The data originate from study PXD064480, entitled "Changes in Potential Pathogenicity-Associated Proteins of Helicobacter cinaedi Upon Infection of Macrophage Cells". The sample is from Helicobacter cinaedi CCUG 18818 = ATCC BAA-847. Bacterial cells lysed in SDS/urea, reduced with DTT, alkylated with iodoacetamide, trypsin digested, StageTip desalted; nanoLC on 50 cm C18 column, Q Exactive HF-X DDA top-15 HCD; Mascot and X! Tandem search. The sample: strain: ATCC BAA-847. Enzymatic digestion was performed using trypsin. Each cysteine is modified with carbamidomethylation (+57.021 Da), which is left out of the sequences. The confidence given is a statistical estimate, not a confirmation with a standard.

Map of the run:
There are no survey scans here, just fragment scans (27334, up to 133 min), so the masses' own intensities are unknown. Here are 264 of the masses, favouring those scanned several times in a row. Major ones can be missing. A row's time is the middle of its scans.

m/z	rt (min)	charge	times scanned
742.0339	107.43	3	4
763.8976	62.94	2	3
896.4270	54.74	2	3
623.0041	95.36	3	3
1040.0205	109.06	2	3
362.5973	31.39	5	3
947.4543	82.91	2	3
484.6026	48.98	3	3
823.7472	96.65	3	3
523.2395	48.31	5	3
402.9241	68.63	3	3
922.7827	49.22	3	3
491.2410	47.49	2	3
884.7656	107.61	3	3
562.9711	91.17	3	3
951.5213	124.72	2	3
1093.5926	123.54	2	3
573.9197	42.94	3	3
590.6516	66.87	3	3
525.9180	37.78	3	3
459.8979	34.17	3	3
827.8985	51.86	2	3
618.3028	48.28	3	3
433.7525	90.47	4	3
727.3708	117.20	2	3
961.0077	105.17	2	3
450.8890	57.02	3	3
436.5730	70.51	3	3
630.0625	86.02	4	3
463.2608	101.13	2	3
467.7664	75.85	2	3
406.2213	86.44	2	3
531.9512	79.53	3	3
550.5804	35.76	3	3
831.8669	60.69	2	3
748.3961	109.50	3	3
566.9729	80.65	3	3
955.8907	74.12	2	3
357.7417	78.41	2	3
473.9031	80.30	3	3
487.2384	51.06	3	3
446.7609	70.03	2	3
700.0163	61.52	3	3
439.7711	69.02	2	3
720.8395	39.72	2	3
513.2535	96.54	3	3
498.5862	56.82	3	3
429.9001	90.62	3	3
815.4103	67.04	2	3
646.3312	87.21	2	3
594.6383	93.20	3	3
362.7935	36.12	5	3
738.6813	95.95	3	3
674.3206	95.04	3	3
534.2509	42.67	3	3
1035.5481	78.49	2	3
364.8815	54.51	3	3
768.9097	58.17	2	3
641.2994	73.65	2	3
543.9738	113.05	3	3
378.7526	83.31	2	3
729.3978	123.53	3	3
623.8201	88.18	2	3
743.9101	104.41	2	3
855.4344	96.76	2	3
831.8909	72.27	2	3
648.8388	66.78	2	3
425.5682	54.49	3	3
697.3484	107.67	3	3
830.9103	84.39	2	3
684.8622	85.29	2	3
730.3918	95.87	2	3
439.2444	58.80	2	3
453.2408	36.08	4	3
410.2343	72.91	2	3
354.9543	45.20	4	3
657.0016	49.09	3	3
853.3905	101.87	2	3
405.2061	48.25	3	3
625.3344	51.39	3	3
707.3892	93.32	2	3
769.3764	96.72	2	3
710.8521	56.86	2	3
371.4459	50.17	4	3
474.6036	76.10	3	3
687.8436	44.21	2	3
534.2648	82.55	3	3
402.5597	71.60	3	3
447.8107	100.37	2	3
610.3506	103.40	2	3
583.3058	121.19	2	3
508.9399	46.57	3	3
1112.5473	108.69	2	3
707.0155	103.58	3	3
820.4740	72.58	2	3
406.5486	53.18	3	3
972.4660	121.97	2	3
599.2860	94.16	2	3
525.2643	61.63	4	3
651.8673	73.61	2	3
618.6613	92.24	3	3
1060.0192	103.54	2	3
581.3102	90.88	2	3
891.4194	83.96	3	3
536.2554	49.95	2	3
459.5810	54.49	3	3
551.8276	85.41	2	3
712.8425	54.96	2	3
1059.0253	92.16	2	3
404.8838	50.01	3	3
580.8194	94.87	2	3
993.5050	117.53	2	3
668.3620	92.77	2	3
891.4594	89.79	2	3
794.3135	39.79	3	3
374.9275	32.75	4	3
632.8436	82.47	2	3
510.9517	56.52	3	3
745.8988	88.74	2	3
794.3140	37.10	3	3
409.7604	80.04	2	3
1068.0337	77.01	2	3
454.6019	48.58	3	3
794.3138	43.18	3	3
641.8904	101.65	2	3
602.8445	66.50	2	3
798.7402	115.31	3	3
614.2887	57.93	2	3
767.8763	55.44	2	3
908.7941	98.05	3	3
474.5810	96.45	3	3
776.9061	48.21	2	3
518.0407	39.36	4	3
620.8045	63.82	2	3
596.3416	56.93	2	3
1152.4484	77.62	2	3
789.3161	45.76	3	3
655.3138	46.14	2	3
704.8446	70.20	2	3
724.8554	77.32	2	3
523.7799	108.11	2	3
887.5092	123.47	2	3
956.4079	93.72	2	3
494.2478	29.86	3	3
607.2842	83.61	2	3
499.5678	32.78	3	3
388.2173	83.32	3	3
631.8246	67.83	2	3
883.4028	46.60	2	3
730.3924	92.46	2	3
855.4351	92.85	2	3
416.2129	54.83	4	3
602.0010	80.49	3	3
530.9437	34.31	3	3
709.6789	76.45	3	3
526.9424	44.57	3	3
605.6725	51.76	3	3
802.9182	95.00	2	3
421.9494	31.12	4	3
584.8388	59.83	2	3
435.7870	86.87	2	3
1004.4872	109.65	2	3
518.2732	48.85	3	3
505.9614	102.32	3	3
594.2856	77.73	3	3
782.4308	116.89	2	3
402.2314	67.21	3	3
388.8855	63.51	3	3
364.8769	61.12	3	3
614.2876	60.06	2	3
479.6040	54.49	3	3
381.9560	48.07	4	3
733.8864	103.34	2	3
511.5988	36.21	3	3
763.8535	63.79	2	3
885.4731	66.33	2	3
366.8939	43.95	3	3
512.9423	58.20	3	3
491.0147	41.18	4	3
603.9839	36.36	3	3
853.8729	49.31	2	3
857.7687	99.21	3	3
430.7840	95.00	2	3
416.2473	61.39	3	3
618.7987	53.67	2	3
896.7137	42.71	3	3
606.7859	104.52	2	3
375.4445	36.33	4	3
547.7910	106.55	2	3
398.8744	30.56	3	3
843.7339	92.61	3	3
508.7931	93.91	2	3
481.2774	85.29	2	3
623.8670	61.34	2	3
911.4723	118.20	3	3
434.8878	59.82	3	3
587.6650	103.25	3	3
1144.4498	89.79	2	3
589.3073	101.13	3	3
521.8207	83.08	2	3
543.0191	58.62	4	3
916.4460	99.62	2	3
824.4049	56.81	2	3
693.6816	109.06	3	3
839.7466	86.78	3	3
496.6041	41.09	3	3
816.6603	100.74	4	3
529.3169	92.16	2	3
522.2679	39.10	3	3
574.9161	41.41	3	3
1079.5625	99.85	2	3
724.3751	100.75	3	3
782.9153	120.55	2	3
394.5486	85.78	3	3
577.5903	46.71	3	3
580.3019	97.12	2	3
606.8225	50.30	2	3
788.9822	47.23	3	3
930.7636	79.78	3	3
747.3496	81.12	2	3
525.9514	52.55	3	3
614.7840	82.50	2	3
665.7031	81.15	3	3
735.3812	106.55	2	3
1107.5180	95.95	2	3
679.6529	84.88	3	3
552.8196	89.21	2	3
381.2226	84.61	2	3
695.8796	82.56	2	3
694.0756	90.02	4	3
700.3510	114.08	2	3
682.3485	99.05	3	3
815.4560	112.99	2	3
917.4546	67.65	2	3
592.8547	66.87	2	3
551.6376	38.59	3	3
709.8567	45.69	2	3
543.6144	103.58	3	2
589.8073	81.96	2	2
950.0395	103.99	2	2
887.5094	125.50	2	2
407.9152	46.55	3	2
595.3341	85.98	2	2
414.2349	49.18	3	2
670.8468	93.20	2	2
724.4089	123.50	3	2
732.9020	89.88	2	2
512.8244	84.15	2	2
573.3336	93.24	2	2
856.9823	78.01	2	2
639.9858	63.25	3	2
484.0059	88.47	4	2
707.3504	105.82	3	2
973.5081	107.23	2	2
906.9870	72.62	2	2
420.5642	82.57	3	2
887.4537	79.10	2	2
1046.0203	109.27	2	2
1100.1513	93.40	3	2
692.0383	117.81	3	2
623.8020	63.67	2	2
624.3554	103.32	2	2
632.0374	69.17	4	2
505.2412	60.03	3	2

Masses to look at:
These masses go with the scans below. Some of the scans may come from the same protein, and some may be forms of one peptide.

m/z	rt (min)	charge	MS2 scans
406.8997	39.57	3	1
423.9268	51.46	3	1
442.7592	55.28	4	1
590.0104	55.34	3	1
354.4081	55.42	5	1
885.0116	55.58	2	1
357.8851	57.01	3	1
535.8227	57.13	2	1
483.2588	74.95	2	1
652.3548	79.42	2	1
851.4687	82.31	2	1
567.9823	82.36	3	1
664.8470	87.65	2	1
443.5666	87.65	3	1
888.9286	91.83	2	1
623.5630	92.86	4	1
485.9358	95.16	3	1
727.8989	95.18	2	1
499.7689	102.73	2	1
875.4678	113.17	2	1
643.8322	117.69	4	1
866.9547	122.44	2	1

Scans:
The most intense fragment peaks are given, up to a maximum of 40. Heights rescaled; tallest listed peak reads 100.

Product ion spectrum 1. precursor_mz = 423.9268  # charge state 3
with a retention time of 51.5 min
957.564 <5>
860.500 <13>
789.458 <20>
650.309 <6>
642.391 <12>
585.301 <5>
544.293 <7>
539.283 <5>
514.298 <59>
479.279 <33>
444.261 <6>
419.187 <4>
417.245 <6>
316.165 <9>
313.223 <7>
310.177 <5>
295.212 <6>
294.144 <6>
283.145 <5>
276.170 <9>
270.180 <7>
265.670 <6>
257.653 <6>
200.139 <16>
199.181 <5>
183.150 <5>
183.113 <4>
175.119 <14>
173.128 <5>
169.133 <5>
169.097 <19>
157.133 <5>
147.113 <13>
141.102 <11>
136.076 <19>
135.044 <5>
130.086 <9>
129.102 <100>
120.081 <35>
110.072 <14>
Best candidate: AKIPAFKPIER, almost certain, 99%
Source protein: DUF2974 domain-containing protein (HCBAA847_1589, A0AAI8QHI8)
Ion assignments: 120.081 [immonium F], 141.102 [internal PA-CO], 169.097 [internal PA], 175.119 [y1], 183.113 [b2-NH3], 200.139 [b2], 257.653 [y4²⁺], 276.170 [internal FK], 295.212 [b3-H2O], 313.223 [b3], 316.165 [internal PAF], 417.245 [y3], 444.261 [internal PAFK], 479.279 [y8²⁺], 514.298 [y4], 642.391 [y5], 789.458 [y6], 860.500 [y7]

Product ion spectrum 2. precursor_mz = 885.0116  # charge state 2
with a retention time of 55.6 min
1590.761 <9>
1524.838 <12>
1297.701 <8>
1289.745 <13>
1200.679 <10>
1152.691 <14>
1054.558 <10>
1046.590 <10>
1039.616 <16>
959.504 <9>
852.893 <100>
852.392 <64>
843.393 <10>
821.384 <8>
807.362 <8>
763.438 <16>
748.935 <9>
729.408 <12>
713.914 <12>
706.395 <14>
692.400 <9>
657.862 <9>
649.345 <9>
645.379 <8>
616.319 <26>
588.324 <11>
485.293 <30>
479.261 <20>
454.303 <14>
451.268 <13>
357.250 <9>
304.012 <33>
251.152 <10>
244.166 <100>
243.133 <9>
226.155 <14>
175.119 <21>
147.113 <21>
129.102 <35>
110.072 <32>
Best candidate: IEVHHIETIKNPLPK picked at isotope +1, almost certain, 99%
Source protein: DUF2974 domain-containing protein (HCBAA847_1589, A0AAI8QHI8)
Ion assignments: 110.072 [immonium H], 129.102 [y1-H2O], 147.113 [y1], 226.155 [y2-H2O], 243.133 [b2], 244.166 [y2], 251.152 [internal HI], 357.250 [y3], 451.268 [a4], 454.303 [y4], 479.261 [b4], 588.324 [a5], 616.319 [b5], 645.379 [y11²⁺], 649.345 [b11-NH3²⁺], 657.862 [b11²⁺], 706.395 [b12²⁺], 713.914 [y12²⁺], 729.408 [b6], 763.438 [y13²⁺], 959.504 [b8], 1039.616 [y9], 1054.558 [b9-H2O], 1152.691 [y10], 1200.679 [b10], 1289.745 [y11], 1297.701 [b11-NH3], 1524.838 [b13]

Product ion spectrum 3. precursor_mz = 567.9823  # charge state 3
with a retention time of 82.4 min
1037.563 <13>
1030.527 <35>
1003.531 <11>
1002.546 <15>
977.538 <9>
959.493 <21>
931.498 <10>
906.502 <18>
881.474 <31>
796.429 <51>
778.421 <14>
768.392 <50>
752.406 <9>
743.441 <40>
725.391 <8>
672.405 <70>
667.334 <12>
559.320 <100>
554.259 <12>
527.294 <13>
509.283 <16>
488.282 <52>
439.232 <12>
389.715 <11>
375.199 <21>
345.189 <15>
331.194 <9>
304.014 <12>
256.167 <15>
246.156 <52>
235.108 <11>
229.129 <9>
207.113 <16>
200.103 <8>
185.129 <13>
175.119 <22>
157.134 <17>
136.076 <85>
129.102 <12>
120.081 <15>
Best candidate: ELRQPTAYALAIEAR, almost certain, 99%
Source protein: DUF2974 domain-containing protein (HCBAA847_1589, A0AAI8QHI8)
Ion assignments: 136.076 [immonium Y], 157.134 [internal AL-CO], 175.119 [y1], 185.129 [internal AL], 207.113 [internal AY-CO], 229.129 [y2-NH3], 235.108 [internal AY], 246.156 [y2], 256.167 [internal ALA], 375.199 [y3], 389.715 [b7-H2O²⁺], 488.282 [y4], 509.283 [b4-H2O], 527.294 [b4], 559.320 [y5], 672.405 [y6], 725.391 [b6], 743.441 [y7], 778.421 [b7-H2O], 796.429 [b7], 906.502 [y8], 931.498 [a8], 959.493 [b8], 977.538 [y9], 1030.527 [b9]

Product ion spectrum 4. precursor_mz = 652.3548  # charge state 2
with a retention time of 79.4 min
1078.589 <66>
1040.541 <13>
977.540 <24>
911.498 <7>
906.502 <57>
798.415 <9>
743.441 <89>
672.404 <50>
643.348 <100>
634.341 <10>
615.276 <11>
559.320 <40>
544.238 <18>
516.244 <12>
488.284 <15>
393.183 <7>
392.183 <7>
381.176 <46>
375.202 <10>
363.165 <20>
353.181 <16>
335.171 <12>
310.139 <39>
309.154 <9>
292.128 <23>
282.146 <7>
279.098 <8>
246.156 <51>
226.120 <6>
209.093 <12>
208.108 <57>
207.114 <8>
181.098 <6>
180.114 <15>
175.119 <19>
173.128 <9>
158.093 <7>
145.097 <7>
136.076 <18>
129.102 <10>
Relative to scan 3, this peptide measures about 398.23 Da lighter. The peaks in common include that scan's y2, y3, y4, y5, y6, y7, y8 and y9.
Best candidate: QPTAYALAIEAR, almost certain, 99%
Source protein: DUF2974 domain-containing protein (HCBAA847_1589, A0AAI8QHI8)
Ion assignments: 136.076 [immonium Y], 158.093 [y1-NH3], 175.119 [y1], 208.108 [b2-H2O], 209.093 [b2-NH3], 226.120 [b2], 246.156 [y2], 309.154 [b3-H2O], 310.139 [b3-NH3], 375.202 [y3], 381.176 [b4-NH3], 488.284 [y4], 544.238 [b5-NH3], 559.320 [y5], 615.276 [b6-NH3], 643.348 [precursor-H2O²⁺], 672.404 [y6], 743.441 [y7], 798.415 [b8-H2O], 906.502 [y8], 911.498 [b9-H2O], 977.540 [y9], 1040.541 [b10-H2O], 1078.589 [y10]

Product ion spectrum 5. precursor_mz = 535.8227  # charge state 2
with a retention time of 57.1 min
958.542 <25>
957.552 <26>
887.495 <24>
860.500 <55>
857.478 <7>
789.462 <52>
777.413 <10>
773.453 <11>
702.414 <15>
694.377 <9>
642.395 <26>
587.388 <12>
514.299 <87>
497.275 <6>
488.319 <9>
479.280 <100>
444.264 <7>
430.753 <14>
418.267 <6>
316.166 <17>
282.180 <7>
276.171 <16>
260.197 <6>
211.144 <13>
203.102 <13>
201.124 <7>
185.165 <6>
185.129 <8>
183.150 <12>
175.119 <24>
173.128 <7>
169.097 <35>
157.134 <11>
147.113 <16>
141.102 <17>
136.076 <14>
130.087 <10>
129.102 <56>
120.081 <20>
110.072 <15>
Compared with scan 1, this peptide measures about 199.13 Da lighter. The peaks in common include that scan's y1, y4, y5, y6, y7 and y8²⁺.
Best candidate: IPAFKPIER, almost certain, 99%
Source protein: DUF2974 domain-containing protein (HCBAA847_1589, A0AAI8QHI8)
Ion assignments: 120.081 [immonium F], 141.102 [internal PA-CO], 169.097 [internal PA], 175.119 [y1], 183.150 [a2], 211.144 [b2], 276.171 [internal FK], 282.180 [b3], 316.166 [internal PAF], 430.753 [y7²⁺], 444.264 [internal PAFK], 479.280 [y8²⁺], 497.275 [y4-NH3], 514.299 [y4], 642.395 [y5], 789.462 [y6], 860.500 [y7], 957.552 [y8]
Apparently also in the isolation window: IANADVVITR [z=2] - 185.129 [b2], 488.319 [y4], 587.388 [y5], 702.414 [y6], 773.453 [y7], 887.495 [y8]

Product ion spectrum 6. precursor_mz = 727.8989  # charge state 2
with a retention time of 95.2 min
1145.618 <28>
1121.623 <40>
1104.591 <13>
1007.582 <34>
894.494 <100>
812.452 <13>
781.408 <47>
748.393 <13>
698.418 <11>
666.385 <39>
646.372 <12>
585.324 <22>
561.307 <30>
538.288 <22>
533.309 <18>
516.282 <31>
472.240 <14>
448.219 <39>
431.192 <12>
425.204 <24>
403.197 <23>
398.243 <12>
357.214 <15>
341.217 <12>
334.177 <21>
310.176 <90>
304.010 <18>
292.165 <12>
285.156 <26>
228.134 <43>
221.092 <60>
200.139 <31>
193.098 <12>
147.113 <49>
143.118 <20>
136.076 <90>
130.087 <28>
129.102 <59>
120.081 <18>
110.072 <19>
Best candidate: YGLNIIDKLDYK, almost certain, 99%
Source protein: DUF2974 domain-containing protein (HCBAA847_1589, A0AAI8QHI8)
Ion assignments: 129.102 [y1-H2O], 130.087 [y1-NH3], 136.076 [immonium Y], 147.113 [y1], 193.098 [a2], 200.139 [internal LN-CO], 221.092 [b2], 228.134 [internal LN], 285.156 [internal GLN], 292.165 [y2-H2O], 310.176 [y2], 334.177 [b3], 341.217 [internal LNI], 357.214 [internal IDK], 398.243 [internal GLNI], 425.204 [y3], 431.192 [b4-NH3], 448.219 [b4], 472.240 [internal DKLD], 533.309 [a5], 538.288 [y4], 561.307 [b5], 646.372 [y11²⁺], 666.385 [y5], 781.408 [y6], 894.494 [y7], 1007.582 [y8], 1104.591 [y9-NH3], 1121.623 [y9], 1145.618 [b10]

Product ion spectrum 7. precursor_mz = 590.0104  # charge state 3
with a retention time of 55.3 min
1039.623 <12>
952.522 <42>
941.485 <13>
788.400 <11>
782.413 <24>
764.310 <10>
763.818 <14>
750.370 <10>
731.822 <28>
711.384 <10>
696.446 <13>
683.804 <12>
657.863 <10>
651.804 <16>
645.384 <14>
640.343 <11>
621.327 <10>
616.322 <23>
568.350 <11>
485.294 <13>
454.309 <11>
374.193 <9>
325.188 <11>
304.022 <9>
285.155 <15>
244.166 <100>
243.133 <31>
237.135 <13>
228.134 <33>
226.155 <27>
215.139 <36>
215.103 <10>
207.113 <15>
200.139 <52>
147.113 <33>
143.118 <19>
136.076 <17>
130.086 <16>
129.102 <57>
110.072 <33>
Best candidate: IEVHHIETIKNPLPK, almost certain, 99%
Source protein: DUF2974 domain-containing protein (HCBAA847_1589, A0AAI8QHI8)
Ion assignments: 110.072 [immonium H], 129.102 [y1-H2O], 130.086 [y1-NH3], 147.113 [y1], 215.139 [a2], 226.155 [y2-H2O], 237.135 [internal VH], 243.133 [b2], 244.166 [y2], 325.188 [internal NPL], 374.193 [internal VHH], 454.309 [y4], 568.350 [y5], 616.322 [b5], 645.384 [y11²⁺], 657.863 [b11²⁺], 696.446 [y6], 711.384 [b6-H2O], 941.485 [b8-H2O], 1039.623 [y9]

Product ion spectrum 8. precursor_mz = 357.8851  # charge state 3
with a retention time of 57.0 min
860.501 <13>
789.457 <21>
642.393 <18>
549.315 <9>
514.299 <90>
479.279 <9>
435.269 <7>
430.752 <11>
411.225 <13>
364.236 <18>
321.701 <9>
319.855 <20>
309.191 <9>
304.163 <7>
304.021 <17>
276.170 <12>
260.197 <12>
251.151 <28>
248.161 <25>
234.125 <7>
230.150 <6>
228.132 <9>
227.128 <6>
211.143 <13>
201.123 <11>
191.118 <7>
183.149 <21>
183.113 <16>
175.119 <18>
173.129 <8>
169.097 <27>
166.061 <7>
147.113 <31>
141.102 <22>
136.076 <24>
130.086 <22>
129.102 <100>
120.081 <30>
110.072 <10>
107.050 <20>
Best candidate: IPAFKPIER picked at isotope +1, almost certain, 99%
Source protein: DUF2974 domain-containing protein (HCBAA847_1589, A0AAI8QHI8)
Ion assignments: 120.081 [immonium F], 175.119 [y1], 183.149 [a2], 211.143 [b2], 304.163 [y2], 319.855 [y8³⁺], 321.701 [y5²⁺], 430.752 [y7²⁺], 479.279 [y8²⁺], 514.299 [y4], 642.393 [y5], 789.457 [y6], 860.501 [y7]

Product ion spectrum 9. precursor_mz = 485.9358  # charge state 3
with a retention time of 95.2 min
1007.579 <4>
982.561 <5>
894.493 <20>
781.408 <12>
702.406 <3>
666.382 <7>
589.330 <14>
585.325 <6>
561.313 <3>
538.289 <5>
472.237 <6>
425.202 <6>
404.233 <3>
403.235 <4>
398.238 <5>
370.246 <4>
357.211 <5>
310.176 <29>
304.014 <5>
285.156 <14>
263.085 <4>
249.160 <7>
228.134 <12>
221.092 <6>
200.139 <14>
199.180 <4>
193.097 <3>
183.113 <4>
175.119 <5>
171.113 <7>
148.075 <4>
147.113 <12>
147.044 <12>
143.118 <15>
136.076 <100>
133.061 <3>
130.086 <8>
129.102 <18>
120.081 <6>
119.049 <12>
Best candidate: YGLNIIDKLDYK picked at isotope +1, almost certain, 99%
Source protein: DUF2974 domain-containing protein (HCBAA847_1589, A0AAI8QHI8)
Ion assignments: 129.102 [y1-H2O], 130.086 [y1-NH3], 136.076 [immonium Y], 143.118 [internal GL-CO], 147.113 [y1], 171.113 [internal GL], 193.097 [a2], 200.139 [internal LN-CO], 221.092 [b2], 228.134 [internal LN], 285.156 [internal GLN], 310.176 [y2], 357.211 [internal IDK], 398.238 [internal GLNI], 425.202 [y3], 472.237 [internal DKLD], 538.289 [y4], 666.382 [y5], 781.408 [y6], 894.493 [y7], 1007.579 [y8]

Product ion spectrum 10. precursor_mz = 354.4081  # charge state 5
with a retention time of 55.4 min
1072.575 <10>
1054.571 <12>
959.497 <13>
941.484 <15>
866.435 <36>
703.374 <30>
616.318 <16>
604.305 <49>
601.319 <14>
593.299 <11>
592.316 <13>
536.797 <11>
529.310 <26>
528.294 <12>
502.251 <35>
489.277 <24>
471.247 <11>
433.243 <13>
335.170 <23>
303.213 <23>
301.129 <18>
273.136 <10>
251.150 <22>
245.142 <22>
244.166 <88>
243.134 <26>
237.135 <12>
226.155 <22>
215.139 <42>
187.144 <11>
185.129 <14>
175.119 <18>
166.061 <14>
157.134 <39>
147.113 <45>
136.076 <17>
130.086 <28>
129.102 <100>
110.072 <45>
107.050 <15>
Same neutral mass as scan 7, in a different charge state and at about the same time. Recurring here: scan 7's b2, b5, y1 and y2.
Best candidate: IEVHHIETIKNPLPK, highly likely, 90%
Source protein: DUF2974 domain-containing protein (HCBAA847_1589, A0AAI8QHI8)
Ion assignments: 110.072 [immonium H], 129.102 [y1-H2O], 130.086 [y1-NH3], 147.113 [y1], 215.139 [a2], 226.155 [y2-H2O], 243.134 [b2], 244.166 [y2], 471.247 [b8-H2O²⁺], 536.797 [b9²⁺], 592.316 [b10-NH3²⁺], 616.318 [b5], 941.484 [b8-H2O], 959.497 [b8], 1054.571 [b9-H2O], 1072.575 [b9]

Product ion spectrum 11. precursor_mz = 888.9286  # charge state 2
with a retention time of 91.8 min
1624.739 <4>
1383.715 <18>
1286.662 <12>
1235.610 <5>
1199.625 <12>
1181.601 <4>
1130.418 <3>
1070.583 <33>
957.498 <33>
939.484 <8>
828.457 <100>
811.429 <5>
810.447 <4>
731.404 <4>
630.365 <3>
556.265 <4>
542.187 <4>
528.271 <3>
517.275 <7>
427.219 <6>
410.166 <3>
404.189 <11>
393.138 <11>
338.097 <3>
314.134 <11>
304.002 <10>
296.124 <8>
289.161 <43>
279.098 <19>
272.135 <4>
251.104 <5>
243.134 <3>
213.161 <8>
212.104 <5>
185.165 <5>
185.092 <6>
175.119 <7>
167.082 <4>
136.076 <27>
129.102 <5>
Best candidate: YDNPSELEPTLIDNR picked at isotope +1, almost certain, 99%
Source protein: DUF2974 domain-containing protein (HCBAA847_1589, A0AAI8QHI8)
Ion assignments: 136.076 [immonium Y], 167.082 [internal PS-H2O], 175.119 [y1], 185.092 [internal PS], 212.104 [internal NP], 243.134 [internal EL], 251.104 [a2], 272.135 [y2-NH3], 279.098 [b2], 289.161 [y2], 296.124 [internal PSE-H2O], 314.134 [internal PSE], 393.138 [b3], 404.189 [y3], 427.219 [internal PSEL], 517.275 [y4], 556.265 [internal PSELE], 731.404 [y6], 810.447 [y7-H2O], 811.429 [y7-NH3], 828.457 [y7], 939.484 [y8-H2O], 957.498 [y8], 1070.583 [y9], 1199.625 [y10], 1286.662 [y11], 1383.715 [y12]

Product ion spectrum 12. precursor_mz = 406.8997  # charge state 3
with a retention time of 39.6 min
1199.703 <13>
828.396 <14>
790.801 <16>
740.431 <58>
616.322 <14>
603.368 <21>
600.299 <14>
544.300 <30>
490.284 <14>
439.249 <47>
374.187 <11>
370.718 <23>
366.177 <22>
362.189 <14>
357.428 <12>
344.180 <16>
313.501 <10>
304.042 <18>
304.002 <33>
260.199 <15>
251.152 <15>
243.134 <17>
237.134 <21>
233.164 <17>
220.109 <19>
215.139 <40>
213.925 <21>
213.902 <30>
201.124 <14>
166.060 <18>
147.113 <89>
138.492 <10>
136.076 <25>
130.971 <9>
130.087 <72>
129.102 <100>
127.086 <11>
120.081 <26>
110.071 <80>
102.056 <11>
Against scan 10, this peptide measures about 549.33 Da lighter. Shared peaks include scan 10's b2, b5 and y1.
Best candidate: IEVHHIETIK, almost certain, 99%
Source protein: DUF2974 domain-containing protein (HCBAA847_1589, A0AAI8QHI8)
Ion assignments: 102.056 [immonium E], 110.071 [immonium H], 129.102 [y1-H2O], 130.087 [y1-NH3], 147.113 [y1], 215.139 [a2], 237.134 [y4-NH3²⁺], 243.134 [b2], 251.152 [internal HI], 260.199 [y2], 344.180 [internal IET], 366.177 [internal EVH], 370.718 [y6²⁺], 439.249 [y7²⁺], 490.284 [y4], 544.300 [y9-H2O²⁺], 603.368 [y5], 616.322 [b5], 740.431 [y6]

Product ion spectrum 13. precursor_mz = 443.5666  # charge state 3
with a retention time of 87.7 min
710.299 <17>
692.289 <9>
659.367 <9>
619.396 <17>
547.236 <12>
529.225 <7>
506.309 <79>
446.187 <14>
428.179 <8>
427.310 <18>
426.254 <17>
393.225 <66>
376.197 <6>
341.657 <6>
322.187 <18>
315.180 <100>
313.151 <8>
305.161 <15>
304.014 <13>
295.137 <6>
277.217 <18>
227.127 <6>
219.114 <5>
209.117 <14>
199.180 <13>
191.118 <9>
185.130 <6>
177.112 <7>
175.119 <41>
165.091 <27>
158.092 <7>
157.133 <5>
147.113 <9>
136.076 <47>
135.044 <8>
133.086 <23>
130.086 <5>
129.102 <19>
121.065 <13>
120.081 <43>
Best candidate: DSKDTYLLAFR, almost certain, 99%
Source protein: DUF2974 domain-containing protein (HCBAA847_1589, A0AAI8QHI8)
Ion assignments: 120.081 [immonium F], 136.076 [immonium Y], 157.133 [internal LA-CO], 158.092 [y1-NH3], 175.119 [y1], 185.130 [internal LA], 191.118 [internal AF-CO], 219.114 [internal AF], 305.161 [y2-NH3], 313.151 [b3-H2O], 322.187 [y2], 376.197 [y3-NH3], 393.225 [y3], 428.179 [b4-H2O], 446.187 [b4], 506.309 [y4], 529.225 [b5-H2O], 547.236 [b5], 619.396 [y5], 692.289 [b6-H2O], 710.299 [b6]

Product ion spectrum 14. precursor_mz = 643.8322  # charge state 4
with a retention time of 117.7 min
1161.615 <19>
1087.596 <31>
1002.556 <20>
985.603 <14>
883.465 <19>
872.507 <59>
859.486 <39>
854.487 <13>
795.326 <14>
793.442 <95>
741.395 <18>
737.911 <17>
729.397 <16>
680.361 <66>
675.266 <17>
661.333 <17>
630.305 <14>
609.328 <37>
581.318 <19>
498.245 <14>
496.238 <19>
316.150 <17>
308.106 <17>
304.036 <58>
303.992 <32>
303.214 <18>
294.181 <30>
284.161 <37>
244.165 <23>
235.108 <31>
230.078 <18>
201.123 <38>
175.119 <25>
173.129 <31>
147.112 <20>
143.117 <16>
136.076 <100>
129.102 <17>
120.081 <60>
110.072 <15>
Best candidate: NDNYLSVYQQEILHIFVHNPK picked at isotope +1, highly likely, 90%
Source protein: DUF2974 domain-containing protein (HCBAA847_1589, A0AAI8QHI8)
Ion assignments: 110.072 [immonium H], 120.081 [immonium F], 129.102 [y1-H2O], 136.076 [immonium Y], 147.112 [y1], 230.078 [b2], 244.165 [y2], 498.245 [internal FVHN], 729.397 [y12-NH3²⁺], 737.911 [y12²⁺], 854.487 [y7], 883.465 [y14²⁺], 1087.596 [y9-NH3]

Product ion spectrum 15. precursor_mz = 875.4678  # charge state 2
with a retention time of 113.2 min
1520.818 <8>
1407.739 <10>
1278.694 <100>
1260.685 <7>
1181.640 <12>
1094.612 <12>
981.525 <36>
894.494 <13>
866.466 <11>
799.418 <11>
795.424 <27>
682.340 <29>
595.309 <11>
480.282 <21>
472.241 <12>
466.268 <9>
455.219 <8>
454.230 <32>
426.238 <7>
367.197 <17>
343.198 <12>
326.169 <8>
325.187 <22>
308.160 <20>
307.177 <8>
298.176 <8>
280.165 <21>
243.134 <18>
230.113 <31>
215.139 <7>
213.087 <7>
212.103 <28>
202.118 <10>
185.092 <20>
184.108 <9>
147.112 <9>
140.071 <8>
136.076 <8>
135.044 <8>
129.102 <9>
Best candidate: QTLEPSISVISDLGYK, almost certain, 99%
Source protein: DUF2974 domain-containing protein (HCBAA847_1589, A0AAI8QHI8)
Ion assignments: 129.102 [y1-H2O], 136.076 [immonium Y], 147.112 [y1], 185.092 [internal PS], 202.118 [a2], 212.103 [b2-H2O], 213.087 [b2-NH3], 215.139 [internal TL], 230.113 [b2], 243.134 [internal LE], 280.165 [internal PSI-H2O], 298.176 [internal PSI], 325.187 [b3-H2O], 326.169 [b3-NH3], 343.198 [b3], 367.197 [y3], 454.230 [b4-H2O], 472.241 [b4], 480.282 [y4], 595.309 [y5], 682.340 [y6], 795.424 [y7], 866.466 [precursor-H2O²⁺], 894.494 [y8], 981.525 [y9], 1094.612 [y10], 1181.640 [y11], 1260.685 [y12-H2O], 1278.694 [y12], 1407.739 [y13], 1520.818 [y14]

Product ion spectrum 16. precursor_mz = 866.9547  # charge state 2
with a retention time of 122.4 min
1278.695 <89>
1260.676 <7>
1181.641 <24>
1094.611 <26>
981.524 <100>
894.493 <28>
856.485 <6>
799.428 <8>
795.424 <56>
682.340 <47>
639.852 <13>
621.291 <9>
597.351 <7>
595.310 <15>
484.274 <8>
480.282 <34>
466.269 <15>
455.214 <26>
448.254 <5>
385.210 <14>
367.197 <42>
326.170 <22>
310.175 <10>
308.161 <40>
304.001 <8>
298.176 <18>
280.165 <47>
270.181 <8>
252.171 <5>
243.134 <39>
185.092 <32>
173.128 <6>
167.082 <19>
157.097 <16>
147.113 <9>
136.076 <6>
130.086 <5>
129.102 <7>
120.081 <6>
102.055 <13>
Compared with scan 15, this peptide measures about 17.03 Da lighter. Shared peaks include scan 15's y5, y6, y7, y8, y9, y10, y11 and y12. Shifted by that mass: that scan's b3 to 326.170, b4 to 455.214.
Best candidate: [-17.0265]-QTLEPSISVISDLGYK, almost certain, 99%
Source protein: DUF2974 domain-containing protein (HCBAA847_1589, A0AAI8QHI8)
Ion assignments: 102.055 [immonium E], 129.102 [y1-H2O], 130.086 [y1-NH3], 136.076 [immonium Y], 147.113 [y1], 185.092 [a2], 243.134 [internal LE], 298.176 [a3], 308.161 [b3-H2O], 310.175 [y2], 326.170 [b3], 367.197 [y3], 385.210 [internal PSIS], 455.214 [b4], 480.282 [y4], 484.274 [internal PSISV], 595.310 [y5], 621.291 [b6-H2O], 639.852 [y12²⁺], 682.340 [y6], 795.424 [y7], 894.493 [y8], 981.524 [y9], 1094.611 [y10], 1181.641 [y11], 1260.676 [y12-H2O], 1278.695 [y12]

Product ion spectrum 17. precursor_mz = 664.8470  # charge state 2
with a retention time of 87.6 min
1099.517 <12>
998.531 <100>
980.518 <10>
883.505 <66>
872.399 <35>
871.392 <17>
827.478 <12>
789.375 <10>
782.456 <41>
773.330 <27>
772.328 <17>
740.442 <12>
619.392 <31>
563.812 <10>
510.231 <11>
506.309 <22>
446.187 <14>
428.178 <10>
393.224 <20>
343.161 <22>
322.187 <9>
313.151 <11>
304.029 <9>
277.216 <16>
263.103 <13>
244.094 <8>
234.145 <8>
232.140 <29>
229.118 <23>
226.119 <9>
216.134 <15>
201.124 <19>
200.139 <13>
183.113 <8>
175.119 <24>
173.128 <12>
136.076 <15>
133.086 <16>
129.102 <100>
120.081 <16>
Same neutral mass as scan 13, at another charge and at about the same time. Shared peaks include that scan's b4, y1, y2, y3, y4 and y5.
Best candidate: DSKDTYLLAFR, almost certain, 99%
Source protein: DUF2974 domain-containing protein (HCBAA847_1589, A0AAI8QHI8)
Ion assignments: 120.081 [immonium F], 136.076 [immonium Y], 175.119 [y1], 216.134 [internal SK], 313.151 [b3-H2O], 322.187 [y2], 393.224 [y3], 428.178 [b4-H2O], 446.187 [b4], 506.309 [y4], 563.812 [y9²⁺], 619.392 [y5], 782.456 [y6], 883.505 [y7], 980.518 [y8-H2O], 998.531 [y8]

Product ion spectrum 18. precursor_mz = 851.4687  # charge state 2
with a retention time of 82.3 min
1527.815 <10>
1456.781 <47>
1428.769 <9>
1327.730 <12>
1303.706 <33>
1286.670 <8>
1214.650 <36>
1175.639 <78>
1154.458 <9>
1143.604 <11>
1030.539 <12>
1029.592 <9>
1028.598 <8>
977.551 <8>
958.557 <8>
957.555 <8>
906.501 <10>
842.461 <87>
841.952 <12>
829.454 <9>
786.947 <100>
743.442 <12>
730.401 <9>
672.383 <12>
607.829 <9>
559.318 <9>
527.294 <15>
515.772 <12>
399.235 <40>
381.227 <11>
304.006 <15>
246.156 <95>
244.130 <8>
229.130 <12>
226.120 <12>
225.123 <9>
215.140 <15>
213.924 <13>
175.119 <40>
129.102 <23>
The same neutral mass as scan 3, at another charge and at about the same time. The peaks in common include scan 3's b4, b9, y1, y2, y5, y7, y8 and y9.
Best candidate: ELRQPTAYALAIEAR, almost certain, 99%
Source protein: DUF2974 domain-containing protein (HCBAA847_1589, A0AAI8QHI8)
Ion assignments: 175.119 [y1], 215.140 [a2], 225.123 [b2-H2O], 226.120 [internal QP], 229.130 [y2-NH3], 246.156 [y2], 381.227 [b3-H2O], 399.235 [b3], 515.772 [b9²⁺], 527.294 [b4], 559.318 [y5], 607.829 [b11²⁺], 730.401 [y13²⁺], 743.442 [y7], 786.947 [y14²⁺], 842.461 [precursor-H2O²⁺], 906.501 [y8], 977.551 [y9], 1030.539 [b9], 1143.604 [b10], 1175.639 [y11], 1214.650 [b11], 1286.670 [y12-NH3], 1303.706 [y12], 1327.730 [b12], 1456.781 [b13], 1527.815 [b14]

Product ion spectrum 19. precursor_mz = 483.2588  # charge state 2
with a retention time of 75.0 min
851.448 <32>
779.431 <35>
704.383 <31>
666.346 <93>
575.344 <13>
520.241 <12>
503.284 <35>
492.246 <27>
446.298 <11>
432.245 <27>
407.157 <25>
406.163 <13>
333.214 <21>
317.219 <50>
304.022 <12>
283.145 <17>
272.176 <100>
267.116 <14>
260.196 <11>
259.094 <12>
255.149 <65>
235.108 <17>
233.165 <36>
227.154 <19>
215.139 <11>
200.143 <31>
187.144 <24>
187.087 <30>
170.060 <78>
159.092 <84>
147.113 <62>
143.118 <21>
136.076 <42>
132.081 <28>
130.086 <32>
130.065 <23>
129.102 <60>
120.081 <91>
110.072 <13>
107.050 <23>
Best candidate: WIYADGIK, almost certain, 99%
Source protein: DUF2974 domain-containing protein (HCBAA847_1589, A0AAI8QHI8)
Ion assignments: 129.102 [y1-H2O], 130.086 [y1-NH3], 136.076 [immonium Y], 147.113 [y1], 159.092 [immonium W], 235.108 [internal YA], 260.196 [y2], 272.176 [a2], 317.219 [y3], 407.157 [internal YADG], 432.245 [y4], 503.284 [y5], 666.346 [y6], 779.431 [y7]

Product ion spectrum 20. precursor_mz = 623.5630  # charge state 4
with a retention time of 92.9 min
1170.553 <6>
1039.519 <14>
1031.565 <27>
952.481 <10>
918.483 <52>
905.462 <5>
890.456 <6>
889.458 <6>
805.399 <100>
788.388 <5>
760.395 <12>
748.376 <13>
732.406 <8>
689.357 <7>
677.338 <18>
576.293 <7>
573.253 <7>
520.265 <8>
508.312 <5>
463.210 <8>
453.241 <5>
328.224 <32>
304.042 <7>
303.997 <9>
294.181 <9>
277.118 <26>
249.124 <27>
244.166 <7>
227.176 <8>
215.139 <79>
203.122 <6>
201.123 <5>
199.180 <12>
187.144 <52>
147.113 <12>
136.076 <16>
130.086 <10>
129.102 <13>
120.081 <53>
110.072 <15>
Best candidate: FEILHHQLNTSMSGYSHTLFK picked at isotope +1, highly likely, 90%
Source protein: DUF2974 domain-containing protein (HCBAA847_1589, A0AAI8QHI8)
Ion assignments: 110.072 [immonium H], 120.081 [immonium F], 129.102 [y1-H2O], 130.086 [y1-NH3], 136.076 [immonium Y], 147.113 [y1], 249.124 [a2], 277.118 [b2], 294.181 [y2], 453.241 [b7²⁺], 508.312 [y4], 520.265 [y9²⁺], 732.406 [y6], 905.462 [b7], 952.481 [y8], 1039.519 [y9], 1170.553 [y10]

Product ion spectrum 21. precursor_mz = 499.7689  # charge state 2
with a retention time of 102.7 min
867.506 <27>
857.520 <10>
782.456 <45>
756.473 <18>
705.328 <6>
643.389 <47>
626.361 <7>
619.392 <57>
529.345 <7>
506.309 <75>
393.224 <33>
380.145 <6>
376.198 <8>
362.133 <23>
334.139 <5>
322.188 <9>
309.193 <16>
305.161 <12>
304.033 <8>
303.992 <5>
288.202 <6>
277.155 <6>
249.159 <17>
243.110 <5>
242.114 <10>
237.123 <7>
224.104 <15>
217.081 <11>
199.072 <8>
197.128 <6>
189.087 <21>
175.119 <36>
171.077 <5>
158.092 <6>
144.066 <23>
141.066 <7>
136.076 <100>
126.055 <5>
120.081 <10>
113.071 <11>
Relative to scan 13, the neutral mass is about 330.15 Da lighter. Recurring here: scan 13's y1, y2, y3, y4 and y5. Moved by the same mass: that scan's b5 to 217.081 (b2 here), b6 to 380.145 (b3 here).
Best candidate: DTYLLAFR, almost certain, 99%
Source protein: DUF2974 domain-containing protein (HCBAA847_1589, A0AAI8QHI8)
Ion assignments: 120.081 [immonium F], 136.076 [immonium Y], 158.092 [y1-NH3], 175.119 [y1], 189.087 [a2], 199.072 [b2-H2O], 217.081 [b2], 249.159 [internal YL-CO], 277.155 [internal YL], 305.161 [y2-NH3], 322.188 [y2], 362.133 [b3-H2O], 376.198 [y3-NH3], 380.145 [b3], 393.224 [y3], 506.309 [y4], 619.392 [y5], 782.456 [y6]

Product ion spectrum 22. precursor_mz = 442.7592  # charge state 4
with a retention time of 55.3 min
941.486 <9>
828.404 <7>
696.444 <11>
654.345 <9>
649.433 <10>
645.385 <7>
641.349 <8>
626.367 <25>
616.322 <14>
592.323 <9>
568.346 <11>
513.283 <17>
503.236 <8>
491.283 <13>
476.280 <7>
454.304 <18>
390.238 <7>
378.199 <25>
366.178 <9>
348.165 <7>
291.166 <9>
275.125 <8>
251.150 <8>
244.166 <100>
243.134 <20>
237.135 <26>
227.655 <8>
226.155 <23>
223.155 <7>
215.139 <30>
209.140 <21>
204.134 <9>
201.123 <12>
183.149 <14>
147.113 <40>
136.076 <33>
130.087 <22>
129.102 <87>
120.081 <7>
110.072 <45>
The same neutral mass as scan 7, at another charge and at about the same time. Recurring here: that scan's b2, b5, y1, y2, y4, y5, y6 and y11²⁺.
Best candidate: IEVHHIETIKNPLPK, almost certain, 99%
Source protein: DUF2974 domain-containing protein (HCBAA847_1589, A0AAI8QHI8)
Ion assignments: 110.072 [immonium H], 129.102 [y1-H2O], 130.087 [y1-NH3], 147.113 [y1], 209.140 [internal VH-CO], 215.139 [a2], 223.155 [internal HI-CO], 226.155 [y2-H2O], 227.655 [y4²⁺], 237.135 [internal VH], 243.134 [b2], 244.166 [y2], 251.150 [internal HI], 275.125 [internal HH], 348.165 [internal EVH-H2O], 366.178 [internal EVH], 454.304 [y4], 476.280 [y12³⁺], 503.236 [internal EVHH], 568.346 [y5], 592.323 [b10-NH3²⁺], 616.322 [b5], 645.385 [y11²⁺], 696.444 [y6], 941.486 [b8-H2O]
Apparently also in the isolation window: DKIEVSYISSGK [z=3] - 204.134 [y2], 291.166 [y3], 378.199 [y4], 491.283 [y5], 654.345 [y6]

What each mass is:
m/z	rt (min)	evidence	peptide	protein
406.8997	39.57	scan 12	IEVHHIETIK	DUF2974 domain-containing protein (A0AAI8QHI8)
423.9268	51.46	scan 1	AKIPAFKPIER	DUF2974 domain-containing protein (A0AAI8QHI8)
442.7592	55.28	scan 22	IEVHHIETIKNPLPK	DUF2974 domain-containing protein (A0AAI8QHI8)
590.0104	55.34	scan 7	IEVHHIETIKNPLPK	DUF2974 domain-containing protein (A0AAI8QHI8)
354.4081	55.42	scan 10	IEVHHIETIKNPLPK	DUF2974 domain-containing protein (A0AAI8QHI8)
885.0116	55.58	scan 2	IEVHHIETIKNPLPK picked at isotope +1	DUF2974 domain-containing protein (A0AAI8QHI8)
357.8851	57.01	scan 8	IPAFKPIER picked at isotope +1	DUF2974 domain-containing protein (A0AAI8QHI8)
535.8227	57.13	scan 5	IPAFKPIER	DUF2974 domain-containing protein (A0AAI8QHI8)
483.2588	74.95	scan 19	WIYADGIK	DUF2974 domain-containing protein (A0AAI8QHI8)
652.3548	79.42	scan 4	QPTAYALAIEAR	DUF2974 domain-containing protein (A0AAI8QHI8)
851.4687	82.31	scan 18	ELRQPTAYALAIEAR	DUF2974 domain-containing protein (A0AAI8QHI8)
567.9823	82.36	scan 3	ELRQPTAYALAIEAR	DUF2974 domain-containing protein (A0AAI8QHI8)
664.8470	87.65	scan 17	DSKDTYLLAFR	DUF2974 domain-containing protein (A0AAI8QHI8)
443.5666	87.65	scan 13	DSKDTYLLAFR	DUF2974 domain-containing protein (A0AAI8QHI8)
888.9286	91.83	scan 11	YDNPSELEPTLIDNR picked at isotope +1	DUF2974 domain-containing protein (A0AAI8QHI8)
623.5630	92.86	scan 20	FEILHHQLNTSMSGYSHTLFK picked at isotope +1	DUF2974 domain-containing protein (A0AAI8QHI8)
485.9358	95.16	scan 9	YGLNIIDKLDYK picked at isotope +1	DUF2974 domain-containing protein (A0AAI8QHI8)
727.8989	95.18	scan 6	YGLNIIDKLDYK	DUF2974 domain-containing protein (A0AAI8QHI8)
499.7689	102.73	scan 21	DTYLLAFR	DUF2974 domain-containing protein (A0AAI8QHI8)
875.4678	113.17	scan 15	QTLEPSISVISDLGYK	DUF2974 domain-containing protein (A0AAI8QHI8)
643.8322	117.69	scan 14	NDNYLSVYQQEILHIFVHNPK picked at isotope +1	DUF2974 domain-containing protein (A0AAI8QHI8)
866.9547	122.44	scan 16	[-17.0265]-QTLEPSISVISDLGYK	DUF2974 domain-containing protein (A0AAI8QHI8)

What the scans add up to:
- Scans 1, 2, 3, 4, 5, 6, 7, 8, 9, 10, 11, 12, 13, 14, 15, 16, 17, 18, 19, 20, 21 and 22: 14 peptides of DUF2974 domain-containing protein (HCBAA847_1589, A0AAI8QHI8). These scans cover residues 42-60, 85-99, 111-125, 170-190, 196-206, 384-398, 408-435 and 524-544 of its 609 residues.